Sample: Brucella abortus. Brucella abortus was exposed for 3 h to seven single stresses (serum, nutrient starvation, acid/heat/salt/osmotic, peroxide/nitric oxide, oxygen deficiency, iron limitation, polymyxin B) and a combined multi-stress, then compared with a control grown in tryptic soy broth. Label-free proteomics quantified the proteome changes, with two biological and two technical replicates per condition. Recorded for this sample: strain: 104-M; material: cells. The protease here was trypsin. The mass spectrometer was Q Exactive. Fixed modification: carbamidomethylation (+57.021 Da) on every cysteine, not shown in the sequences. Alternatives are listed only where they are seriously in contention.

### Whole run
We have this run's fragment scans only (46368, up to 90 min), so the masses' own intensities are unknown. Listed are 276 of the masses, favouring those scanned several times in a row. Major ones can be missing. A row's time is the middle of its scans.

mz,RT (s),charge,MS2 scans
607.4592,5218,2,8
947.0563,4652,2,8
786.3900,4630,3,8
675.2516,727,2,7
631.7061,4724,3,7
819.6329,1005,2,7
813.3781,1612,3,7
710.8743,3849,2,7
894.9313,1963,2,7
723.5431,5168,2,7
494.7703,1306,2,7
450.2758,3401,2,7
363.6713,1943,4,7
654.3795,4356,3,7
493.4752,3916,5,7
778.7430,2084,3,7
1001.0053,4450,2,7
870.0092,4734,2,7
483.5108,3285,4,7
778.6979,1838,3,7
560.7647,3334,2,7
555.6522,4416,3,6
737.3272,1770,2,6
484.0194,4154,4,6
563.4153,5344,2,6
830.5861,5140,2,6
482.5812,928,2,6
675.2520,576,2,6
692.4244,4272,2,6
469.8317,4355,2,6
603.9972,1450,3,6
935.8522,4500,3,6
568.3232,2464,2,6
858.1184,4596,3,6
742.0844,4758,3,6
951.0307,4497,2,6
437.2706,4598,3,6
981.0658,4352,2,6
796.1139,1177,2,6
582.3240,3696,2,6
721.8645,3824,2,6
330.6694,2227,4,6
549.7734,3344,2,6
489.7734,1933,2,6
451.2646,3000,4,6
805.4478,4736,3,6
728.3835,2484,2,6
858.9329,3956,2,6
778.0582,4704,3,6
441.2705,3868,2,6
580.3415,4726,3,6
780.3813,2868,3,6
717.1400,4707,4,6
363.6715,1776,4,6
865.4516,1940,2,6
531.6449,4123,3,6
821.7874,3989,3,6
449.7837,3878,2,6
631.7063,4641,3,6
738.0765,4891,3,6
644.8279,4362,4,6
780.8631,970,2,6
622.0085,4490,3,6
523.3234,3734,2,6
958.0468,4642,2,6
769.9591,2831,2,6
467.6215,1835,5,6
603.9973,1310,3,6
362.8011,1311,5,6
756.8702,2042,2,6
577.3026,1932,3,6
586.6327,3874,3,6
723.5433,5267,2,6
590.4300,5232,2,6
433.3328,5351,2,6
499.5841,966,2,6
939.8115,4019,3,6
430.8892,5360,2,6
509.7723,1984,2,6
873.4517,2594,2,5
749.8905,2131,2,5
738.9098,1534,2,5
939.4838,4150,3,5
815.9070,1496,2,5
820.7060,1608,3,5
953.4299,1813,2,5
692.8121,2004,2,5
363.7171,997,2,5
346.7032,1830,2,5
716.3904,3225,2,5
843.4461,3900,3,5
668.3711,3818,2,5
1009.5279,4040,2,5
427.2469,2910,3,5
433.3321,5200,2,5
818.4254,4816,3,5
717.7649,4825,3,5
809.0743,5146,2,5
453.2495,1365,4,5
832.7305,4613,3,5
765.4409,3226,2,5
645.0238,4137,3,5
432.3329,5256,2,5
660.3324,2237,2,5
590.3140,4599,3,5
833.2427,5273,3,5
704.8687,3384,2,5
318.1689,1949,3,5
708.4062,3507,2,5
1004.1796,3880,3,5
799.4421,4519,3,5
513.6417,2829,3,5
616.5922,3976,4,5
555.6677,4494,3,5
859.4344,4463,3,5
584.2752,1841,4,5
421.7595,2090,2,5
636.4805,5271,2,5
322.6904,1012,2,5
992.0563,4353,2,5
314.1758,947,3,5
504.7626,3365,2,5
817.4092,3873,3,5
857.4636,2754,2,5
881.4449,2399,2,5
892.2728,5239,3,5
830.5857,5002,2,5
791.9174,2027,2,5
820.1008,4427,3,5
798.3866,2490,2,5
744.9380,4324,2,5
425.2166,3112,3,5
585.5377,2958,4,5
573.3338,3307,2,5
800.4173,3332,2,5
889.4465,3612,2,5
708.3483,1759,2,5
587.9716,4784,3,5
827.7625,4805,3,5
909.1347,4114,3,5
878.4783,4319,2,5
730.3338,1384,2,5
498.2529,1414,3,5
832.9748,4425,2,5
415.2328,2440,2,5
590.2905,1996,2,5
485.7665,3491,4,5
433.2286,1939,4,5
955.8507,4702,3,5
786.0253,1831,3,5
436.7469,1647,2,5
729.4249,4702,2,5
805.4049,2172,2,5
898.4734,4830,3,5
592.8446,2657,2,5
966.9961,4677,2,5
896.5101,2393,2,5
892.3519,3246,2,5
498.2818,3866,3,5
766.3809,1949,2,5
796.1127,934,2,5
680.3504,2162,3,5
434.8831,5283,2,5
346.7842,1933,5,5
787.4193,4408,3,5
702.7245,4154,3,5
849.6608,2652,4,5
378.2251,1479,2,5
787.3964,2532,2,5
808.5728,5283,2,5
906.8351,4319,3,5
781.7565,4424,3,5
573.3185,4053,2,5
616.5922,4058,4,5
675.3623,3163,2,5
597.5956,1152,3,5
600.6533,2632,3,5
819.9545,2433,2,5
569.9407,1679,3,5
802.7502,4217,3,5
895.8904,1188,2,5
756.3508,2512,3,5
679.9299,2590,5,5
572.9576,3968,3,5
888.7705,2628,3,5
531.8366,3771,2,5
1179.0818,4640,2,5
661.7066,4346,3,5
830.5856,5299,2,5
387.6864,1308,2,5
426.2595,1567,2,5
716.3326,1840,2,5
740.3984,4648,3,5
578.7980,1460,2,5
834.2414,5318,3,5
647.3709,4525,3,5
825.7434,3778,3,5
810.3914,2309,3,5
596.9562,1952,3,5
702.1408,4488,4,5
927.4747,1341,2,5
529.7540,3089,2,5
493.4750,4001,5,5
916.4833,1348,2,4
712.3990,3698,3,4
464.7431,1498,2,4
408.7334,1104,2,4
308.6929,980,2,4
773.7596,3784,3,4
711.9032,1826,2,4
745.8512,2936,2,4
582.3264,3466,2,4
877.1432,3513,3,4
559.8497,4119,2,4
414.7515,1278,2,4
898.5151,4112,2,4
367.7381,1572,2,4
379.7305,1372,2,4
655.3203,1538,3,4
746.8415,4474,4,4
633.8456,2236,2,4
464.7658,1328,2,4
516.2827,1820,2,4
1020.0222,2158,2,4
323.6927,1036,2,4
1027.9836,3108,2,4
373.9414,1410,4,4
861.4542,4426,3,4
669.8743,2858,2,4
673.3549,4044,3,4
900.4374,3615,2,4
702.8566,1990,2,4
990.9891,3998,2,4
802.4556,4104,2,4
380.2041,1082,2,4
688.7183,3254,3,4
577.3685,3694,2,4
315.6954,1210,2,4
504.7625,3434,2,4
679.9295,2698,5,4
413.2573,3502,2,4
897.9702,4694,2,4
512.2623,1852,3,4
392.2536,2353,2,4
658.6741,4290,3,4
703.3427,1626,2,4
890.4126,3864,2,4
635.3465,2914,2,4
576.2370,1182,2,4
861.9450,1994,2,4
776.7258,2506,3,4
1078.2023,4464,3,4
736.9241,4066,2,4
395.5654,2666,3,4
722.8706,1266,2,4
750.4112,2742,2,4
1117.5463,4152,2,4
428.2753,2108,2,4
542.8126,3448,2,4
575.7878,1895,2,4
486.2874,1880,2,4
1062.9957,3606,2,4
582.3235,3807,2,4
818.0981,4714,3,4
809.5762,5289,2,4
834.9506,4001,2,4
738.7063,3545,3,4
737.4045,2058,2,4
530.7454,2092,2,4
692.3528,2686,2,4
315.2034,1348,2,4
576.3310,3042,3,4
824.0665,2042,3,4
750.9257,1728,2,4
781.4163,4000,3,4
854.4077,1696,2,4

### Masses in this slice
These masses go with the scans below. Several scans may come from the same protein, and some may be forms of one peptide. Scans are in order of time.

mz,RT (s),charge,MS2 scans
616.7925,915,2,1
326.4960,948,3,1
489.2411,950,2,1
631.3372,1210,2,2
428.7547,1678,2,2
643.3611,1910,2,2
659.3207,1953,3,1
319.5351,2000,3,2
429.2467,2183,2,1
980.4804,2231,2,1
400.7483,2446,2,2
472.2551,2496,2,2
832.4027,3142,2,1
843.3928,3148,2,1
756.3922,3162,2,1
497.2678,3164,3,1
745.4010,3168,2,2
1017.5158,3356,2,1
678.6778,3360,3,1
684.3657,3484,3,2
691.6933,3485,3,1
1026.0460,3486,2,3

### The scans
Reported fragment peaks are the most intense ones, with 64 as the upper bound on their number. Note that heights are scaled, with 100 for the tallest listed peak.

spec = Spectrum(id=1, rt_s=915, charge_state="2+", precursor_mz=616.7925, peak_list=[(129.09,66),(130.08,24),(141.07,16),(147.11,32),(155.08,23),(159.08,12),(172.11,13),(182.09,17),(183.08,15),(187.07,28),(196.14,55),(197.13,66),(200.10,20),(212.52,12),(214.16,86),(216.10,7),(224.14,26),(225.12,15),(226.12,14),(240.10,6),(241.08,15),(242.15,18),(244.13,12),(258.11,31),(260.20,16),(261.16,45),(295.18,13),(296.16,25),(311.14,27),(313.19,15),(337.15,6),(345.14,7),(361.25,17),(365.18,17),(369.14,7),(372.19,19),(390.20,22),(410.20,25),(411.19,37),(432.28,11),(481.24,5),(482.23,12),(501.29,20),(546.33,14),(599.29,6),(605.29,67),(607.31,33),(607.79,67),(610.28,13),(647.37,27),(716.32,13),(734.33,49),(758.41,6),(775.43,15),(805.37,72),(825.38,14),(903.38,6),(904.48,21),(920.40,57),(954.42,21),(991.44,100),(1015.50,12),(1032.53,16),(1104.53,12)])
Fragment matches: [(147.11, "y1 +K"), (261.16, "y2 +N"), (390.20, "y3 +E"), (605.29, "y5 +SQ"), (734.33, "y6 +E"), (805.37, "y7 +A"), (920.40, "y8 +D"), (991.44, "y9 +A"), (1104.53, "y10 +L"), (242.15, "b2 +QL"), (313.19, "b3 +A"), (244.13, "y2-NH3"), (372.19, "y3-H2O"), (716.32, "y6-H2O"), (903.38, "y8-NH3"), (224.14, "b2-H2O"), (225.12, "b2-NH3"), (295.18, "b3-H2O"), (296.16, "b3-NH3"), (410.20, "b4-H2O"), (411.19, "b4-NH3"), (481.24, "b5-H2O"), (482.23, "b5-NH3"), (610.28, "b6-H2O"), (825.38, "b8-H2O"), (954.42, "b9-H2O"), (214.16, "a2"), (607.79, "precursor-H2O^2+"), (159.08, "internal-AD-CO"), (187.07, "internal-AD"), (216.10, "internal-SQ"), (240.10, "internal-QE-H2O"), (258.11, "internal-QE"), (345.14, "internal-ESQ")]
Top hit: QLADAESQENK, 99%
From: Chaperone protein ClpB (clpB, Q57B27)

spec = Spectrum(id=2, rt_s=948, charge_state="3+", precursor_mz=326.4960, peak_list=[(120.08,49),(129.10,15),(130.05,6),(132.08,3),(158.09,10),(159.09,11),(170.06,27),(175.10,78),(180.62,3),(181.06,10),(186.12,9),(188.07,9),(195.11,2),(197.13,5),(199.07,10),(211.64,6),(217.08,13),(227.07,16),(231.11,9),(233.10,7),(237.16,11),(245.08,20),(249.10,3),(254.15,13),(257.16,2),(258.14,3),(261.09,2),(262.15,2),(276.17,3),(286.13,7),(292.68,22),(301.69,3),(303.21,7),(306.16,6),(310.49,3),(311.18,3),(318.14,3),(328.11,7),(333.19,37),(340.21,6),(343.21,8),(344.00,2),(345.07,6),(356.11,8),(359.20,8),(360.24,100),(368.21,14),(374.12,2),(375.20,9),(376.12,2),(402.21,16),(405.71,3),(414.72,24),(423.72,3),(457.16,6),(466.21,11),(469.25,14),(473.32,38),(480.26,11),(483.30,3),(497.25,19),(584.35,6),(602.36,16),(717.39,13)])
Fragment matches: [(303.21, "y2 +KR"), (360.24, "y3 +G"), (180.62, "y3^2+"), (473.32, "y4 +I"), (237.16, "y4^2+"), (602.36, "y5 +E"), (301.69, "y5^2+"), (717.39, "y6 +D"), (359.20, "y6^2+"), (423.72, "y7^2+ +E"), (261.09, "b2 +ME"), (376.12, "b3 +D"), (158.09, "y1-NH3"), (343.21, "y3-NH3"), (584.35, "y5-H2O"), (292.68, "y5-H2O^2+"), (414.72, "y7-H2O^2+"), (233.10, "a2"), (356.11, "internal-EDE-H2O"), (374.12, "internal-EDE")]
Top hit: MEDEIGKR, 99%
From: Chaperone protein ClpB (clpB, Q57B27)

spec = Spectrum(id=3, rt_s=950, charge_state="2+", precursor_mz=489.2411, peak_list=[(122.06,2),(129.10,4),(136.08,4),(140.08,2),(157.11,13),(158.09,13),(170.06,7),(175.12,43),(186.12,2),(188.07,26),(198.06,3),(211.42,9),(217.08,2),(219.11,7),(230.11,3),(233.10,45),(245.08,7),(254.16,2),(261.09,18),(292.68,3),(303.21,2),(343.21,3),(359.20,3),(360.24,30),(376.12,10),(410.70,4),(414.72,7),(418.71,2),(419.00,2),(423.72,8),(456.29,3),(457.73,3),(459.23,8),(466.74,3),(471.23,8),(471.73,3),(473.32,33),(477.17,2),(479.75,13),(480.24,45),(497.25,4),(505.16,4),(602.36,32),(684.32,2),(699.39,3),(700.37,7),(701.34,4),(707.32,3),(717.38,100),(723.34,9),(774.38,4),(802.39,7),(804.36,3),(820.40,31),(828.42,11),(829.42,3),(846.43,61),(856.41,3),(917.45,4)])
The same neutral mass as scan 2, at another charge and at about the same time. Recurring here: scan 2's b3, y2, y3, y4, y5, y6, y6^2+ and y7^2+.
Fragment matches: [(175.12, "y1 +R"), (303.21, "y2 +K"), (360.24, "y3 +G"), (473.32, "y4 +I"), (602.36, "y5 +E"), (717.38, "y6 +D"), (359.20, "y6^2+"), (846.43, "y7 +E"), (423.72, "y7^2+"), (261.09, "b2 +ME"), (376.12, "b3 +D"), (505.16, "b4 +E"), (157.11, "y1-H2O"), (158.09, "y1-NH3"), (343.21, "y3-NH3"), (456.29, "y4-NH3"), (292.68, "y5-H2O^2+"), (699.39, "y6-H2O"), (700.37, "y6-NH3"), (828.42, "y7-H2O"), (414.72, "y7-H2O^2+"), (233.10, "a2"), (477.17, "a4"), (480.24, "precursor-H2O^2+"), (186.12, "internal-GK"), (217.08, "internal-ED-CO"), (245.08, "internal-ED")]
Top hit: MEDEIGKR, 99%
From: Chaperone protein ClpB (clpB, Q57B27)

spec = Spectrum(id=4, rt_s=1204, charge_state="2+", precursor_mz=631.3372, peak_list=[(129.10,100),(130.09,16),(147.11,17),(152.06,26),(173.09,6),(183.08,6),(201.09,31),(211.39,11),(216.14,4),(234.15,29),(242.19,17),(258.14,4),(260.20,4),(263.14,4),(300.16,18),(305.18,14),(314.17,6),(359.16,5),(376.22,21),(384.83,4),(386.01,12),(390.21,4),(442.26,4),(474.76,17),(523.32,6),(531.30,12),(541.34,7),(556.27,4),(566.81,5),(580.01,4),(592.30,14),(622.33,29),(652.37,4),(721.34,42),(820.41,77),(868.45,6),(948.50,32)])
Fragment matches: [(147.11, "y1 +K"), (234.15, "y2 +S"), (305.18, "y3 +A"), (376.22, "y4 +A"), (592.30, "y6 +TD"), (721.34, "y7 +E"), (820.41, "y8 +V"), (948.50, "y9 +K"), (474.76, "y9^2+"), (531.30, "y10^2+ +L"), (566.81, "y11^2+ +A"), (201.09, "b2 +EA"), (314.17, "b3 +L"), (442.26, "b4 +K"), (541.34, "b5 +V"), (129.10, "y1-H2O"), (130.09, "y1-NH3"), (216.14, "y2-H2O"), (183.08, "b2-H2O"), (523.32, "b5-H2O"), (652.37, "b6-H2O"), (868.45, "b8-H2O"), (173.09, "a2"), (622.33, "precursor-H2O^2+"), (242.19, "internal-LK"), (359.16, "internal-TDAA")]
Top hit: EALKVETDAASK, 99%
From: Chaperone protein ClpB (clpB, Q57B27)

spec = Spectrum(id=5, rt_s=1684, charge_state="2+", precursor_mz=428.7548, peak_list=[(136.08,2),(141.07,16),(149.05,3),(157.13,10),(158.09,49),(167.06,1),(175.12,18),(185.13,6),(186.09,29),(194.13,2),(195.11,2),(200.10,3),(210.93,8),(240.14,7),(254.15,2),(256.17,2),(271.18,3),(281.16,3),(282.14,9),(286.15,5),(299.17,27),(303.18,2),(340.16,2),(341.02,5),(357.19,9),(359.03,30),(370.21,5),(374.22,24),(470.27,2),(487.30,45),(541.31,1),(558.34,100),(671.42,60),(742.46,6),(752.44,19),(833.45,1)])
Fragment matches: [(175.12, "y1 +R"), (303.18, "y2 +Q"), (374.22, "y3 +A"), (487.30, "y4 +I"), (558.34, "y5 +A"), (671.42, "y6 +L"), (742.46, "y7 +A"), (186.09, "b2 +NA"), (299.17, "b3 +L"), (370.21, "b4 +A"), (286.15, "y2-NH3"), (357.19, "y3-NH3"), (470.27, "y4-NH3"), (541.31, "y5-NH3"), (281.16, "b3-H2O"), (282.14, "b3-NH3"), (158.09, "a2"), (271.18, "a3"), (157.13, "internal-AL-CO"), (185.13, "internal-AL"), (200.10, "internal-AQ"), (256.17, "internal-ALA")]
Top hit: NALAIAQR, 99%
From: Chaperone protein ClpB (clpB, Q57B27)

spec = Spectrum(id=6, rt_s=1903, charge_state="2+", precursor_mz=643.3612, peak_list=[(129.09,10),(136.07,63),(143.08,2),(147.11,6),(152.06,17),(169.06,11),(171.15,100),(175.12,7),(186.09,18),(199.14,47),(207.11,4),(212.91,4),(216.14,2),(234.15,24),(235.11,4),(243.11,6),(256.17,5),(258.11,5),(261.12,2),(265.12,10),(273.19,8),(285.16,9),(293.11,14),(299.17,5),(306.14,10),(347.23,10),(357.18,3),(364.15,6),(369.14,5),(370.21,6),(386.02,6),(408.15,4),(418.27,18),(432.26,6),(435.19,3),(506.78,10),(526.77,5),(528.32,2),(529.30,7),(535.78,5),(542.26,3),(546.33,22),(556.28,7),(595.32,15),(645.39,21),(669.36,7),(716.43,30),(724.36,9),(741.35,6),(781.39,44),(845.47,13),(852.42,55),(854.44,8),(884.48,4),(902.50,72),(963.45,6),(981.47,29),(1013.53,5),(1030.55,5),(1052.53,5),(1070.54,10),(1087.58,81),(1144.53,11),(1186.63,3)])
Fragment matches: [(147.11, "y1 +K"), (234.15, "y2 +S"), (347.23, "y3 +I"), (418.27, "y4 +A"), (546.33, "y5 +Q"), (645.39, "y6 +V"), (716.43, "y7 +A"), (845.47, "y8 +E"), (902.50, "y9 +G"), (1030.55, "y10 +Q"), (1087.58, "y11 +G"), (199.14, "b2 +VV"), (256.17, "b3 +G"), (216.14, "y2-H2O"), (528.32, "y5-H2O"), (529.30, "y5-NH3"), (884.48, "y9-H2O"), (1013.53, "y10-NH3"), (506.78, "y10-H2O^2+"), (1070.54, "y11-NH3"), (535.78, "y11-NH3^2+"), (171.15, "a2"), (186.09, "internal-GQ"), (243.11, "internal-GQG"), (258.11, "internal-GEA"), (285.16, "internal-VGQ"), (299.17, "internal-AVQ"), (357.18, "internal-GEAV"), (370.21, "internal-AVQA")]
Top hit: VVGQGEAVQAISK, 99%
From: Chaperone protein ClpB (clpB, Q57B27)
Further peaks fit a co-eluting peptide: AAYEAGEYSVAR (2+), giving b2 143.08, y1 175.12, b3 306.14, y4 432.26, b4 435.19, y5 595.32, y6 724.36, y7 781.39, y8 852.42, y9 981.47, y10 1144.53

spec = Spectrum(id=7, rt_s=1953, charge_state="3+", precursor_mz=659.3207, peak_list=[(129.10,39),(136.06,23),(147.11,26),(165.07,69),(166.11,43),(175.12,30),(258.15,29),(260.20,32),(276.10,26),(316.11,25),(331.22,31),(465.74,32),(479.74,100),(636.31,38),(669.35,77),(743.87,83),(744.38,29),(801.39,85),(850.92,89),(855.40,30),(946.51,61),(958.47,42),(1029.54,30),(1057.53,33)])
Fragment matches: [(175.12, "y1 +R"), (331.22, "y2 +R"), (166.11, "y2^2+"), (636.31, "y10^2+"), (743.87, "y12^2+ +SK"), (801.39, "y13^2+ +D"), (850.92, "y14^2+ +V"), (276.10, "b2 +M[+15.9949]Q")]
Top hit: M[+15.9949]QVDSKPEELDEIDRR, 90%
From: Chaperone protein ClpB (clpB, Q57B27)

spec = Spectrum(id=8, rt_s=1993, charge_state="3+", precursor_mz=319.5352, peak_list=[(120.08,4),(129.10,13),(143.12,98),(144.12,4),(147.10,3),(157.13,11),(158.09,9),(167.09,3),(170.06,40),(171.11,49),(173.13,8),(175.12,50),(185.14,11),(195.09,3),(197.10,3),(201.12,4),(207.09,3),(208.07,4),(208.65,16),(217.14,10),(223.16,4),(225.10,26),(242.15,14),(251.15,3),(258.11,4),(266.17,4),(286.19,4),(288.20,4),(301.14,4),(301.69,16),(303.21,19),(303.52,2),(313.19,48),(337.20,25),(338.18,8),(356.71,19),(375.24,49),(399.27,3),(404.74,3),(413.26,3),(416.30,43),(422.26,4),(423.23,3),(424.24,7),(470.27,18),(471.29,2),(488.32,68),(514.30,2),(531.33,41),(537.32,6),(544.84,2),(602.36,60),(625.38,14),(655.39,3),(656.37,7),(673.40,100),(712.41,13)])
Fragment matches: [(175.12, "y1 +R"), (303.21, "y2 +K"), (416.30, "y3 +L"), (208.65, "y3^2+"), (531.33, "y4 +D"), (266.17, "y4^2+"), (602.36, "y5 +A"), (301.69, "y5^2+"), (673.40, "y6 +A"), (337.20, "y6^2+"), (422.26, "y8^2+ +GL"), (171.11, "b2 +LG"), (158.09, "y1-NH3"), (286.19, "y2-NH3"), (399.27, "y3-NH3"), (514.30, "y4-NH3"), (655.39, "y6-H2O"), (656.37, "y6-NH3"), (413.26, "y8-H2O^2+"), (242.15, "internal-GLA"), (258.11, "internal-AAD")]
Top hit: LGLAADLKR, 99%
From: Chaperone protein ClpB (clpB, Q57B27)

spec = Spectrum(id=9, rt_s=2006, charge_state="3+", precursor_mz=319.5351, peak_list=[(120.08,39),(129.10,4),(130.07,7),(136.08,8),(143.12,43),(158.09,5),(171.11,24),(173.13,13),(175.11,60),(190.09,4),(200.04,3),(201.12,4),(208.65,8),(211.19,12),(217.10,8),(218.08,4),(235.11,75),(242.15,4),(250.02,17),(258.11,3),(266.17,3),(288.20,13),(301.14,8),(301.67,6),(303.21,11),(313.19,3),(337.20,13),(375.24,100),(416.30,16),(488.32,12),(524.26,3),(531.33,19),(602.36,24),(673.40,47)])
Same precursor as scan 8 and at about the same time. Recurring here: that scan's y2, y3, y3^2+, y4, y4^2+, y5, y6 and y6^2+.
Fragment matches: [(303.21, "y2 +KR"), (416.30, "y3 +L"), (208.65, "y3^2+"), (531.33, "y4 +D"), (266.17, "y4^2+"), (602.36, "y5 +A"), (673.40, "y6 +A"), (337.20, "y6^2+"), (171.11, "b2 +LG"), (158.09, "y1-NH3"), (143.12, "a2"), (242.15, "internal-GLA"), (258.11, "internal-AAD")]
Top hit: LGLAADLKR, 99%
From: Chaperone protein ClpB (clpB, Q57B27)

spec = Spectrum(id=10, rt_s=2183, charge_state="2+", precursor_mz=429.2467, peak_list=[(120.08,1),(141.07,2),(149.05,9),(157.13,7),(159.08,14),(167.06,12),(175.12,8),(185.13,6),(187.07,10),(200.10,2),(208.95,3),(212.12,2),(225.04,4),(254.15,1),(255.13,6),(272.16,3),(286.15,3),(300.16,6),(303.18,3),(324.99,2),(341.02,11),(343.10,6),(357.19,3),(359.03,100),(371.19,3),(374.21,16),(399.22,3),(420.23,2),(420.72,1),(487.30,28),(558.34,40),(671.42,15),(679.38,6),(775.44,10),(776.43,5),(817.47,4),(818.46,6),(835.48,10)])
Against scan 5, this peptide measures about 0.98 Da heavier. Shared peaks include that scan's y1, y2, y3, y4, y5 and y6. Shifted by that mass: scan 5's b2 to 187.07, b3 to 300.16, b4 to 371.19.
Fragment matches: [(175.12, "y1 +R"), (303.18, "y2 +Q"), (374.21, "y3 +A"), (487.30, "y4 +I"), (558.34, "y5 +A"), (671.42, "y6 +L"), (187.07, "b2 +N[+0.9840]A"), (300.16, "b3 +L"), (371.19, "b4 +A"), (286.15, "y2-NH3"), (357.19, "y3-NH3"), (159.08, "a2"), (272.16, "a3"), (157.13, "internal-AL-CO"), (185.13, "internal-AL"), (200.10, "internal-AQ")]
Top hit: N[+0.9840]ALAIAQR, 98%
From: Chaperone protein ClpB (clpB, Q57B27)

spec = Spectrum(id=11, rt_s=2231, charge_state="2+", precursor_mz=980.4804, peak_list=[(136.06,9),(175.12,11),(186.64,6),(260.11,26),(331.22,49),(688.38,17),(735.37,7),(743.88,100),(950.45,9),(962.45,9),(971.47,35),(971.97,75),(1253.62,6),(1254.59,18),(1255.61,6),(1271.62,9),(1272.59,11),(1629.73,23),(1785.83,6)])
Against scan 7, this peptide measures about 15.99 Da lighter. Shared peaks include that scan's y1, y2 and y12^2+. Shifted by that mass: scan 7's b2 to 260.11.
Fragment matches: [(175.12, "y1 +R"), (331.22, "y2 +R"), (688.38, "y5 +EID"), (1271.62, "y10"), (743.88, "y12^2+ +SK"), (260.11, "b2 +MQ"), (1272.59, "b11"), (1629.73, "b14 +EID"), (1785.83, "b15 +R"), (1253.62, "y10-H2O"), (1254.59, "y10-NH3"), (735.37, "y12-NH3^2+"), (971.47, "precursor-H2O^2+"), (971.97, "precursor-NH3^2+")]
Top hit: MQVDSKPEELDEIDRR, 90%
From: Chaperone protein ClpB (clpB, Q57B27)

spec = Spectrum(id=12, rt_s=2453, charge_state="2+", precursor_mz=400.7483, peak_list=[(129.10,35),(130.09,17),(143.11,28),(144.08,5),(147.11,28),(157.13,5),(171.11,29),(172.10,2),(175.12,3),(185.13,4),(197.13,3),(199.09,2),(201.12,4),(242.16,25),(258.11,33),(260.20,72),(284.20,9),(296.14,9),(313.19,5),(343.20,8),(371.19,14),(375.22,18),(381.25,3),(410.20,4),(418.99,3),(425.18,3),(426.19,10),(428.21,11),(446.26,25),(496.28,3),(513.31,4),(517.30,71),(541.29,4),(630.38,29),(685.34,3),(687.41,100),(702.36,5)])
Against scan 9, the neutral mass is about 156.10 Da lighter. The peaks in common include scan 9's b2. Moved by the same mass: scan 9's y2 to 147.11 (y1 here), y3 to 260.20 (y2 here), y4 to 375.22 (y3 here), y5 to 446.26 (y4 here), y6 to 517.30 (y5 here).
Fragment matches: [(147.11, "y1 +K"), (260.20, "y2 +L"), (375.22, "y3 +D"), (446.26, "y4 +A"), (517.30, "y5 +A"), (630.38, "y6 +L"), (687.41, "y7 +G"), (171.11, "b2 +LG"), (284.20, "b3 +L"), (129.10, "y1-H2O"), (130.09, "y1-NH3"), (157.13, "internal-LA-CO"), (185.13, "internal-LA"), (258.11, "internal-AAD"), (313.19, "internal-GLAA"), (371.19, "internal-LAAD")]
Top hit: LGLAADLK, 99%
From: Chaperone protein ClpB (clpB, Q57B27)

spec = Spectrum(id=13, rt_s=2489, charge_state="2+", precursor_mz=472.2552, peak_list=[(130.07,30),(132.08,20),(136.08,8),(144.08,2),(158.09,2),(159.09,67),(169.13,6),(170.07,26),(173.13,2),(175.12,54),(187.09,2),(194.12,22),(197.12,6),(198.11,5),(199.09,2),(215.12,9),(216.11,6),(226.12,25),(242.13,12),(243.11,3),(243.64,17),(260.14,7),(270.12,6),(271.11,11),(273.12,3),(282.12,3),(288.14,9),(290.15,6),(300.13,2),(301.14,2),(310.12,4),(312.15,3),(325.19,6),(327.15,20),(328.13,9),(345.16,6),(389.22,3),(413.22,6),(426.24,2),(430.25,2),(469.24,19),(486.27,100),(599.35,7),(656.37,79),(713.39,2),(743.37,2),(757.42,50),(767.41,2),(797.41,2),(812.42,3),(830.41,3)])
Fragment matches: [(175.12, "y1 +R"), (290.15, "y2 +D"), (389.22, "y3 +V"), (486.27, "y4 +P"), (243.64, "y4^2+"), (599.35, "y5 +I"), (656.37, "y6 +G"), (757.42, "y7 +T"), (288.14, "b2 +WT"), (345.16, "b3 +G"), (158.09, "y1-NH3"), (273.12, "y2-NH3"), (469.24, "y4-NH3"), (270.12, "b2-H2O"), (327.15, "b3-H2O"), (260.14, "a2"), (312.15, "internal-PVD"), (159.09, "imm. W")]
Top hit: WTGIPVDR, 99%
From: Chaperone protein ClpB (clpB, Q57B27)

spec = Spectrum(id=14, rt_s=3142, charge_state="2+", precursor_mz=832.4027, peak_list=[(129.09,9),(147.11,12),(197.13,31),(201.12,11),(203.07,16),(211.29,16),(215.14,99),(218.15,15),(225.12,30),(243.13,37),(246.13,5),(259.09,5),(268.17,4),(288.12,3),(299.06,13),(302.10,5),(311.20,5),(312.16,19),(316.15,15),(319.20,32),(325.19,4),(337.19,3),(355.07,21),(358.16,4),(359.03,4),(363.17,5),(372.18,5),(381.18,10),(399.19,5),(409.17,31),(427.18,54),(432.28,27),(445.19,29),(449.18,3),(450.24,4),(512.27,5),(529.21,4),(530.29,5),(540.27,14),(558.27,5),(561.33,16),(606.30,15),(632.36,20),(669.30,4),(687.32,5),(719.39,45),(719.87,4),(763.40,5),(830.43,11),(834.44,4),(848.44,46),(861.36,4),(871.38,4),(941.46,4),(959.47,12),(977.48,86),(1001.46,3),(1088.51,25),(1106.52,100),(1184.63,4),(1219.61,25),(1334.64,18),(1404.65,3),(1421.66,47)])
Fragment matches: [(147.11, "y1 +K"), (218.15, "y2 +A"), (319.20, "y3 +T"), (432.28, "y4 +L"), (561.33, "y5 +E"), (632.36, "y6 +A"), (719.39, "y7 +S"), (848.44, "y8 +E"), (977.48, "y9 +E"), (1106.52, "y10 +E"), (1219.61, "y11 +L"), (1334.64, "y12 +D"), (1421.66, "y13 +S"), (243.13, "b2 +EL"), (445.19, "b4 +SD"), (687.32, "b6 +LE"), (201.12, "y2-NH3"), (830.43, "y8-H2O"), (959.47, "y9-H2O"), (1088.51, "y10-H2O"), (225.12, "b2-H2O"), (312.16, "b3-H2O"), (427.18, "b4-H2O"), (540.27, "b5-H2O"), (215.14, "a2"), (203.07, "internal-SD"), (259.09, "internal-EE"), (288.12, "internal-ESA"), (316.15, "internal-LSD"), (358.16, "internal-DLE"), (372.18, "internal-LEE")]
Top hit: ELSDLEEESAELTAK, 99%
From: Chaperone protein ClpB (clpB, Q57B27)

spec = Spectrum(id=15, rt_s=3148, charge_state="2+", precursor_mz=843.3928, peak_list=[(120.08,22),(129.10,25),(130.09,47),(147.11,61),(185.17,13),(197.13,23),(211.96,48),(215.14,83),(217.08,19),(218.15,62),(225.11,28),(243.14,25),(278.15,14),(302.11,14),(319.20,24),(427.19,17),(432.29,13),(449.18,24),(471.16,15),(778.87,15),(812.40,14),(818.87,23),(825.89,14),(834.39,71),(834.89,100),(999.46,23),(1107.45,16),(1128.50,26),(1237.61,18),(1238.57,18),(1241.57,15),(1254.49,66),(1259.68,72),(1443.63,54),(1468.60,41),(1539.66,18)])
Relative to scan 14, the neutral mass is about 21.98 Da heavier. Shared peaks include that scan's b2, y1, y2, y3 and y4. Shifted by that mass: scan 14's y9 to 999.46, y10 to 1128.50, y11 to 1241.57, y13 to 1443.63.
Fragment matches: [(147.11, "y1 +K"), (218.15, "y2 +A"), (319.20, "y3 +T"), (432.29, "y4 +L"), (999.46, "y9"), (1128.50, "y10 +E"), (1241.57, "y11 +L"), (1443.63, "y13 +SD"), (778.87, "y14^2+ +L"), (243.14, "b2 +EL"), (1254.49, "b11"), (1468.60, "b13 +LT"), (1539.66, "b14 +A"), (129.10, "y1-H2O"), (130.09, "y1-NH3"), (427.19, "b4-H2O"), (1107.45, "b10-H2O"), (215.14, "a2"), (834.39, "precursor-H2O^2+"), (834.89, "precursor-NH3^2+"), (217.08, "internal-ES")]
Top hit: ELSDLEEESAELTAK with a sodium ion in place of a proton (+21.982 Da) (unlocalised), 90%
From: Chaperone protein ClpB (clpB, Q57B27)

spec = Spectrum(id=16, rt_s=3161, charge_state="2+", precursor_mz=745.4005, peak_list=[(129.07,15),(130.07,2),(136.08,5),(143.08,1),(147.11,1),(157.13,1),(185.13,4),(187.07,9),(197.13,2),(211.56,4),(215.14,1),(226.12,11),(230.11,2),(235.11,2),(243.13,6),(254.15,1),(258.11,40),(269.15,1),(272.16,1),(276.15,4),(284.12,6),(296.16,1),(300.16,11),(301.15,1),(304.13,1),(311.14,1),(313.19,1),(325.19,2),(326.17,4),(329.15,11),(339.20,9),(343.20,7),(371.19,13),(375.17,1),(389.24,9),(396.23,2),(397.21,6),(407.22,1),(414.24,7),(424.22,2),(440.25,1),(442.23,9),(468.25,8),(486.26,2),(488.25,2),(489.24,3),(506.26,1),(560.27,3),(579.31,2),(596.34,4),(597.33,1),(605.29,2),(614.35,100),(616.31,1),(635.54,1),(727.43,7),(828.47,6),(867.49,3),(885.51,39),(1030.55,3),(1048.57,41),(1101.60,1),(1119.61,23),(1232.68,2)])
Fragment matches: [(147.11, "y1 +K"), (276.15, "y2 +E"), (389.24, "y3 +L"), (614.35, "y5 +PQ"), (727.43, "y6 +I"), (828.47, "y7 +T"), (885.51, "y8 +G"), (1048.57, "y9 +Y"), (1119.61, "y10 +A"), (1232.68, "y11 +L"), (258.11, "b3 +AGE"), (371.19, "b4 +L"), (442.23, "b5 +A"), (605.29, "b6 +Y"), (596.34, "y5-H2O"), (597.33, "y5-NH3"), (867.49, "y8-H2O"), (1030.55, "y9-H2O"), (1101.60, "y10-H2O"), (424.22, "b5-H2O"), (230.11, "a3"), (343.20, "a4"), (414.24, "a5"), (157.13, "internal-LA-CO"), (185.13, "internal-LA"), (187.07, "internal-GE"), (197.13, "internal-TI-H2O"), (215.14, "internal-TI"), (226.12, "internal-PQ"), (235.11, "internal-AY"), (243.13, "internal-EL"), (254.15, "internal-GTI-H2O"), (272.16, "internal-GTI"), (300.16, "internal-GEL"), (339.20, "internal-IPQ"), (468.25, "internal-PQLE"), (136.08, "imm. Y")]
Top hit: AGELAYGTIPQLEK, 99%
From: Chaperone protein ClpB (clpB, Q57B27)

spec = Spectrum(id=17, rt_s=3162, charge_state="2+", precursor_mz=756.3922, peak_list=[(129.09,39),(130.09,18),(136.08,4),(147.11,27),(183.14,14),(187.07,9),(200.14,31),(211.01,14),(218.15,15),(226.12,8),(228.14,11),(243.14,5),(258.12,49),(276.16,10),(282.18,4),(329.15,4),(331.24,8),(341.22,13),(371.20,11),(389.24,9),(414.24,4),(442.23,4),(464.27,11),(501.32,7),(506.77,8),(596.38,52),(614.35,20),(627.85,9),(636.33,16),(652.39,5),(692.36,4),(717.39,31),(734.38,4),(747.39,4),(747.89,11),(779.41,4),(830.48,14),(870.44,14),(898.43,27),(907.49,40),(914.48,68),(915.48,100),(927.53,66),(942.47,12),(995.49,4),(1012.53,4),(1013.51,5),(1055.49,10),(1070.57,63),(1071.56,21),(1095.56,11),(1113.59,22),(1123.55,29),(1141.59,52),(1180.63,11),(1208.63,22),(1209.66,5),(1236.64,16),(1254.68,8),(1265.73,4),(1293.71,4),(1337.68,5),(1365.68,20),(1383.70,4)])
Fragment matches: none made
Top hit: unidentified

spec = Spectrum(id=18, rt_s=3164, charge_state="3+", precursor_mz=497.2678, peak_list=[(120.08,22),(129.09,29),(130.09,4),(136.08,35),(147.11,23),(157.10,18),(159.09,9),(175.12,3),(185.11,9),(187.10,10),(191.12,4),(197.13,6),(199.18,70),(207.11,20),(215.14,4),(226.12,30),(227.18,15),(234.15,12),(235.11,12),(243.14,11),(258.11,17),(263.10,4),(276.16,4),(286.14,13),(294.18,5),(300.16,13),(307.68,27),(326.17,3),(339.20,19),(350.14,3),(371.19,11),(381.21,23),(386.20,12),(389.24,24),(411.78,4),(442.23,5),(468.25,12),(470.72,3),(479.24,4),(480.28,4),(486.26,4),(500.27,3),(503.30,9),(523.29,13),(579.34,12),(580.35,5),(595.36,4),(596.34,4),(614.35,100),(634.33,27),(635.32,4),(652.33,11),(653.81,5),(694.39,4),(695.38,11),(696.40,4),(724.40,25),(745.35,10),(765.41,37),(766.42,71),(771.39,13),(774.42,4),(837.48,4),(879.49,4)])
Same neutral mass as scan 16, at another charge and at about the same time. The peaks in common include that scan's b4, b5, y1, y2, y3 and y5.
Fragment matches: [(147.11, "y1 +K"), (276.16, "y2 +E"), (389.24, "y3 +L"), (614.35, "y5 +PQ"), (307.68, "y5^2+"), (371.19, "b4"), (442.23, "b5 +A"), (130.09, "y1-NH3"), (500.27, "y4-NH3"), (596.34, "y5-H2O"), (745.35, "b8-H2O"), (300.16, "internal-GEL"), (339.20, "internal-IPQ"), (468.25, "internal-PQLE"), (136.08, "imm. Y")]
Top hit: AGELAYGTIPQLEK, 90%
From: Chaperone protein ClpB (clpB, Q57B27)
Further peaks fit a co-eluting peptide: LVRPEELEAAFSK (3+), giving y2 234.15, y3 381.21, y5 523.29, b5 595.36, y6 652.33, b6 724.40, y7 765.41, b7 837.48

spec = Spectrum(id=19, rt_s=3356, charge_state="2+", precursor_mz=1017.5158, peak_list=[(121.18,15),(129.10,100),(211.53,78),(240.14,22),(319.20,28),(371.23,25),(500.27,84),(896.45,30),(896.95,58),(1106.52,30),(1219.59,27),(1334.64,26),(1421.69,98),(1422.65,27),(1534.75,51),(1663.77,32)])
Against scan 14, the neutral mass is about 370.23 Da heavier. Recurring here: that scan's y3, y10, y11, y12 and y13.
Fragment matches: [(319.20, "y3 +TAK"), (1106.52, "y10"), (1219.59, "y11 +L"), (1334.64, "y12 +D"), (1421.69, "y13 +S"), (1534.75, "y14 +L"), (1663.77, "y15 +E"), (896.45, "y16^2+ +K"), (371.23, "b3 +IEK"), (500.27, "b4 +E"), (129.10, "y1-H2O"), (896.95, "y16^2+ isotope")]
Top hit: IEKELSDLEEESAELTAK, 90%
From: Chaperone protein ClpB (clpB, Q57B27)

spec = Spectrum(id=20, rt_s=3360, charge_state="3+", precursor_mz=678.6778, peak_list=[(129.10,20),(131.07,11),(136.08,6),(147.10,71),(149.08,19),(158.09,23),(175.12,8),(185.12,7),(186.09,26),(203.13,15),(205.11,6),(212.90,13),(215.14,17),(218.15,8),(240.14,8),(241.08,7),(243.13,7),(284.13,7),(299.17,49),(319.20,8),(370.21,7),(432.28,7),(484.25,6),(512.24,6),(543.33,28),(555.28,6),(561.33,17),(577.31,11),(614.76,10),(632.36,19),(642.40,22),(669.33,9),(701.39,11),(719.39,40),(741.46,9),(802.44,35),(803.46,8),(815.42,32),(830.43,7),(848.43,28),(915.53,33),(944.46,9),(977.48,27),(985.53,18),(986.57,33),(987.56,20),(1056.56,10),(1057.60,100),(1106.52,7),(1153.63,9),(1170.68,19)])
Against scan 14, the neutral mass is about 370.22 Da heavier. Recurring here: that scan's y3, y4, y5, y6, y7, y8, y9 and y10. Moved by the same mass: scan 14's b4 to 815.42 (b7 here).
Fragment matches: [(218.15, "y2 +AK"), (319.20, "y3 +T"), (432.28, "y4 +L"), (561.33, "y5 +E"), (632.36, "y6 +A"), (719.39, "y7 +S"), (848.43, "y8 +E"), (977.48, "y9 +E"), (1106.52, "y10 +E"), (243.13, "b2 +IE"), (815.42, "b7"), (944.46, "b17^2+"), (129.10, "y1-H2O"), (701.39, "y7-H2O"), (830.43, "y8-H2O"), (215.14, "a2")]
Top hit: IEKELSDLEEESAELTAK, 99%
From: Chaperone protein ClpB (clpB, Q57B27)
Further peaks fit a co-eluting peptide: GFPADEVVPLASR (2+), giving y1 175.12, y5 543.33, y6 642.40, y7 741.46, y9 985.53, y11 1153.63

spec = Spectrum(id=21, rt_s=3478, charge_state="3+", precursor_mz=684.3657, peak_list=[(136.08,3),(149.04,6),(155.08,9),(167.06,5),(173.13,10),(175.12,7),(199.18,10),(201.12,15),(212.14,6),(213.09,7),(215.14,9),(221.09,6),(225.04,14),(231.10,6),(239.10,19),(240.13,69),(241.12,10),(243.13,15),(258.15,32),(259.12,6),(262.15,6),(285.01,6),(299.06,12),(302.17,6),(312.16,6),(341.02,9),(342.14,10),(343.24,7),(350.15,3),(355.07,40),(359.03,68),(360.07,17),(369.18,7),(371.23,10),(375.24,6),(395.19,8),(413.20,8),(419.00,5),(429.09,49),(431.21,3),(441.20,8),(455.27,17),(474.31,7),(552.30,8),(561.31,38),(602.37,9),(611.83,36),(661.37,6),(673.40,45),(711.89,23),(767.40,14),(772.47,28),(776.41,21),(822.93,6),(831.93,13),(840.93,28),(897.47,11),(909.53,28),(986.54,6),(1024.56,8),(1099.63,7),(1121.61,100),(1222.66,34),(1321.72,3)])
Fragment matches: [(175.12, "y1 +R"), (262.15, "y2 +S"), (375.24, "y3 +I"), (474.31, "y4 +V"), (602.37, "y5 +Q"), (673.40, "y6 +A"), (772.47, "y7 +V"), (909.53, "y8 +H"), (455.27, "y8^2+"), (1024.56, "y9 +D"), (1121.61, "y10 +P"), (561.31, "y10^2+"), (1222.66, "y11 +T"), (611.83, "y11^2+"), (1321.72, "y12 +V"), (661.37, "y12^2+"), (711.89, "y13^2+ +T"), (776.41, "y14^2+ +E"), (840.93, "y15^2+ +E"), (897.47, "y16^2+ +L"), (258.15, "b3 +GSL"), (371.23, "b4 +L"), (552.30, "y10-H2O^2+"), (767.40, "y14-H2O^2+"), (831.93, "y15-H2O^2+"), (240.13, "b3-H2O"), (343.24, "a4"), (173.13, "internal-SL-CO"), (201.12, "internal-SL"), (213.09, "internal-PD"), (215.14, "internal-LE-CO"), (231.10, "internal-ET"), (243.13, "internal-LE"), (302.17, "internal-TVT"), (350.15, "internal-PDH"), (413.20, "internal-VTPD")]
Top hit: GSLLEETVTPDHVAQVISR, 99%
From: Chaperone protein ClpB (clpB, Q57B27)

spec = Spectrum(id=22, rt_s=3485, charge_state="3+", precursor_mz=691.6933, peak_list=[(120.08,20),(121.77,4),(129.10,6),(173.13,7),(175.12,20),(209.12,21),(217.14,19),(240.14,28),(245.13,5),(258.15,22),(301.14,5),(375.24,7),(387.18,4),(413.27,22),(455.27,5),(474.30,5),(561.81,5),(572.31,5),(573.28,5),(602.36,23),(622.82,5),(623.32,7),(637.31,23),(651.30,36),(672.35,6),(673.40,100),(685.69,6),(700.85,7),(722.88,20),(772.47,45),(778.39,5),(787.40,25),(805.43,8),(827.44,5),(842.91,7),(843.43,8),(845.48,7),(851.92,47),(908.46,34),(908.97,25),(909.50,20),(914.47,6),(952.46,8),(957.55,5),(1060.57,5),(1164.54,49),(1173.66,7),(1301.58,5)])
Compared with scan 21, this peptide measures about 21.98 Da heavier. Recurring here: that scan's b3, y1, y3, y4, y5, y6, y7 and y8^2+. Shifted by that mass, divided by the ion's charge: that scan's y10^2+ to 572.31, y11^2+ to 622.82, y12^2+ to 672.35, y13^2+ to 722.88, y14^2+ to 787.40.
Fragment matches: [(175.12, "y1 +R"), (375.24, "y3 +IS"), (474.30, "y4 +V"), (602.36, "y5 +Q"), (673.40, "y6 +A"), (772.47, "y7 +V"), (455.27, "y8^2+ +H"), (572.31, "y10^2+ +PD[+21.9819]"), (622.82, "y11^2+ +T"), (672.35, "y12^2+ +V"), (722.88, "y13^2+ +T"), (787.40, "y14^2+ +E"), (851.92, "y15^2+ +E"), (908.46, "y16^2+ +L"), (258.15, "b3 +GSL"), (1164.54, "b11"), (1301.58, "b12 +H"), (651.30, "b12^2+"), (700.85, "b13^2+ +V"), (778.39, "y14-H2O^2+"), (842.91, "y15-H2O^2+"), (240.14, "b3-H2O"), (685.69, "precursor-H2O^3+"), (623.32, "y11^2+ isotope")]
Top hit: GSLLEETVTPDHVAQVISR with a sodium ion in place of a proton (+21.982 Da) (unlocalised), 90%
From: Chaperone protein ClpB (clpB, Q57B27)

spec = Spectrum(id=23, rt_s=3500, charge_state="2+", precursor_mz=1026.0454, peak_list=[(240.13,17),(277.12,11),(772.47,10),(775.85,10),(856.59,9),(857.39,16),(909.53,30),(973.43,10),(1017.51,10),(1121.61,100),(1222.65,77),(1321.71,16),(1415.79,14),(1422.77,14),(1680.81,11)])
The same neutral mass as scan 21, at another charge and at about the same time. Recurring here: that scan's y7, y8, y10, y11 and y12.
Fragment matches: [(772.47, "y7"), (909.53, "y8 +H"), (1121.61, "y10 +PD"), (1222.65, "y11 +T"), (1321.71, "y12 +V"), (1422.77, "y13 +T"), (240.13, "b3-H2O")]
Top hit: GSLLEETVTPDHVAQVISR, 90%
From: Chaperone protein ClpB (clpB, Q57B27)

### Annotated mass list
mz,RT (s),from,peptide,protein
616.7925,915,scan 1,QLADAESQENK,clpB
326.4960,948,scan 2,MEDEIGKR,clpB
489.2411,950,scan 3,MEDEIGKR,clpB
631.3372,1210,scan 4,EALKVETDAASK,clpB
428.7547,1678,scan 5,NALAIAQR,clpB
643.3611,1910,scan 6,VVGQGEAVQAISK,clpB
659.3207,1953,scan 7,M[+15.9949]QVDSKPEELDEIDRR,clpB
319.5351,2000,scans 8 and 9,LGLAADLKR,clpB
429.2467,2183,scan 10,N[+0.9840]ALAIAQR,clpB
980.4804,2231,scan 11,MQVDSKPEELDEIDRR,clpB
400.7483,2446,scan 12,LGLAADLK,clpB
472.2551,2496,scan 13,WTGIPVDR,clpB
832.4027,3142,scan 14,ELSDLEEESAELTAK,clpB
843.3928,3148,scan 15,ELSDLEEESAELTAK + a sodium ion in place of a proton (+21.982 Da) (site open),clpB
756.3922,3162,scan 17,unknown,-
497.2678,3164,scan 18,AGELAYGTIPQLEK,clpB
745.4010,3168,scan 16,AGELAYGTIPQLEK,clpB
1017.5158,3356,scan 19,IEKELSDLEEESAELTAK,clpB
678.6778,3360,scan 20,IEKELSDLEEESAELTAK,clpB
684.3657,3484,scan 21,GSLLEETVTPDHVAQVISR,clpB
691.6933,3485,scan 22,GSLLEETVTPDHVAQVISR with a sodium ion in place of a proton (+21.982 Da) (unlocalised),clpB
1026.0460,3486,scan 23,GSLLEETVTPDHVAQVISR,clpB

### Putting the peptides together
- Scans 1, 2, 3, 4, 5, 6, 7, 8, 9, 10, 11, 12, 13, 14, 15, 16, 18, 19, 20, 21, 22 and 23: 13 peptides of Chaperone protein ClpB (clpB, Q57B27). These scans cover residues 404-419, 428-439, 445-462, 470-478, 485-492, 499-550 and 562-582 of its 874 residues.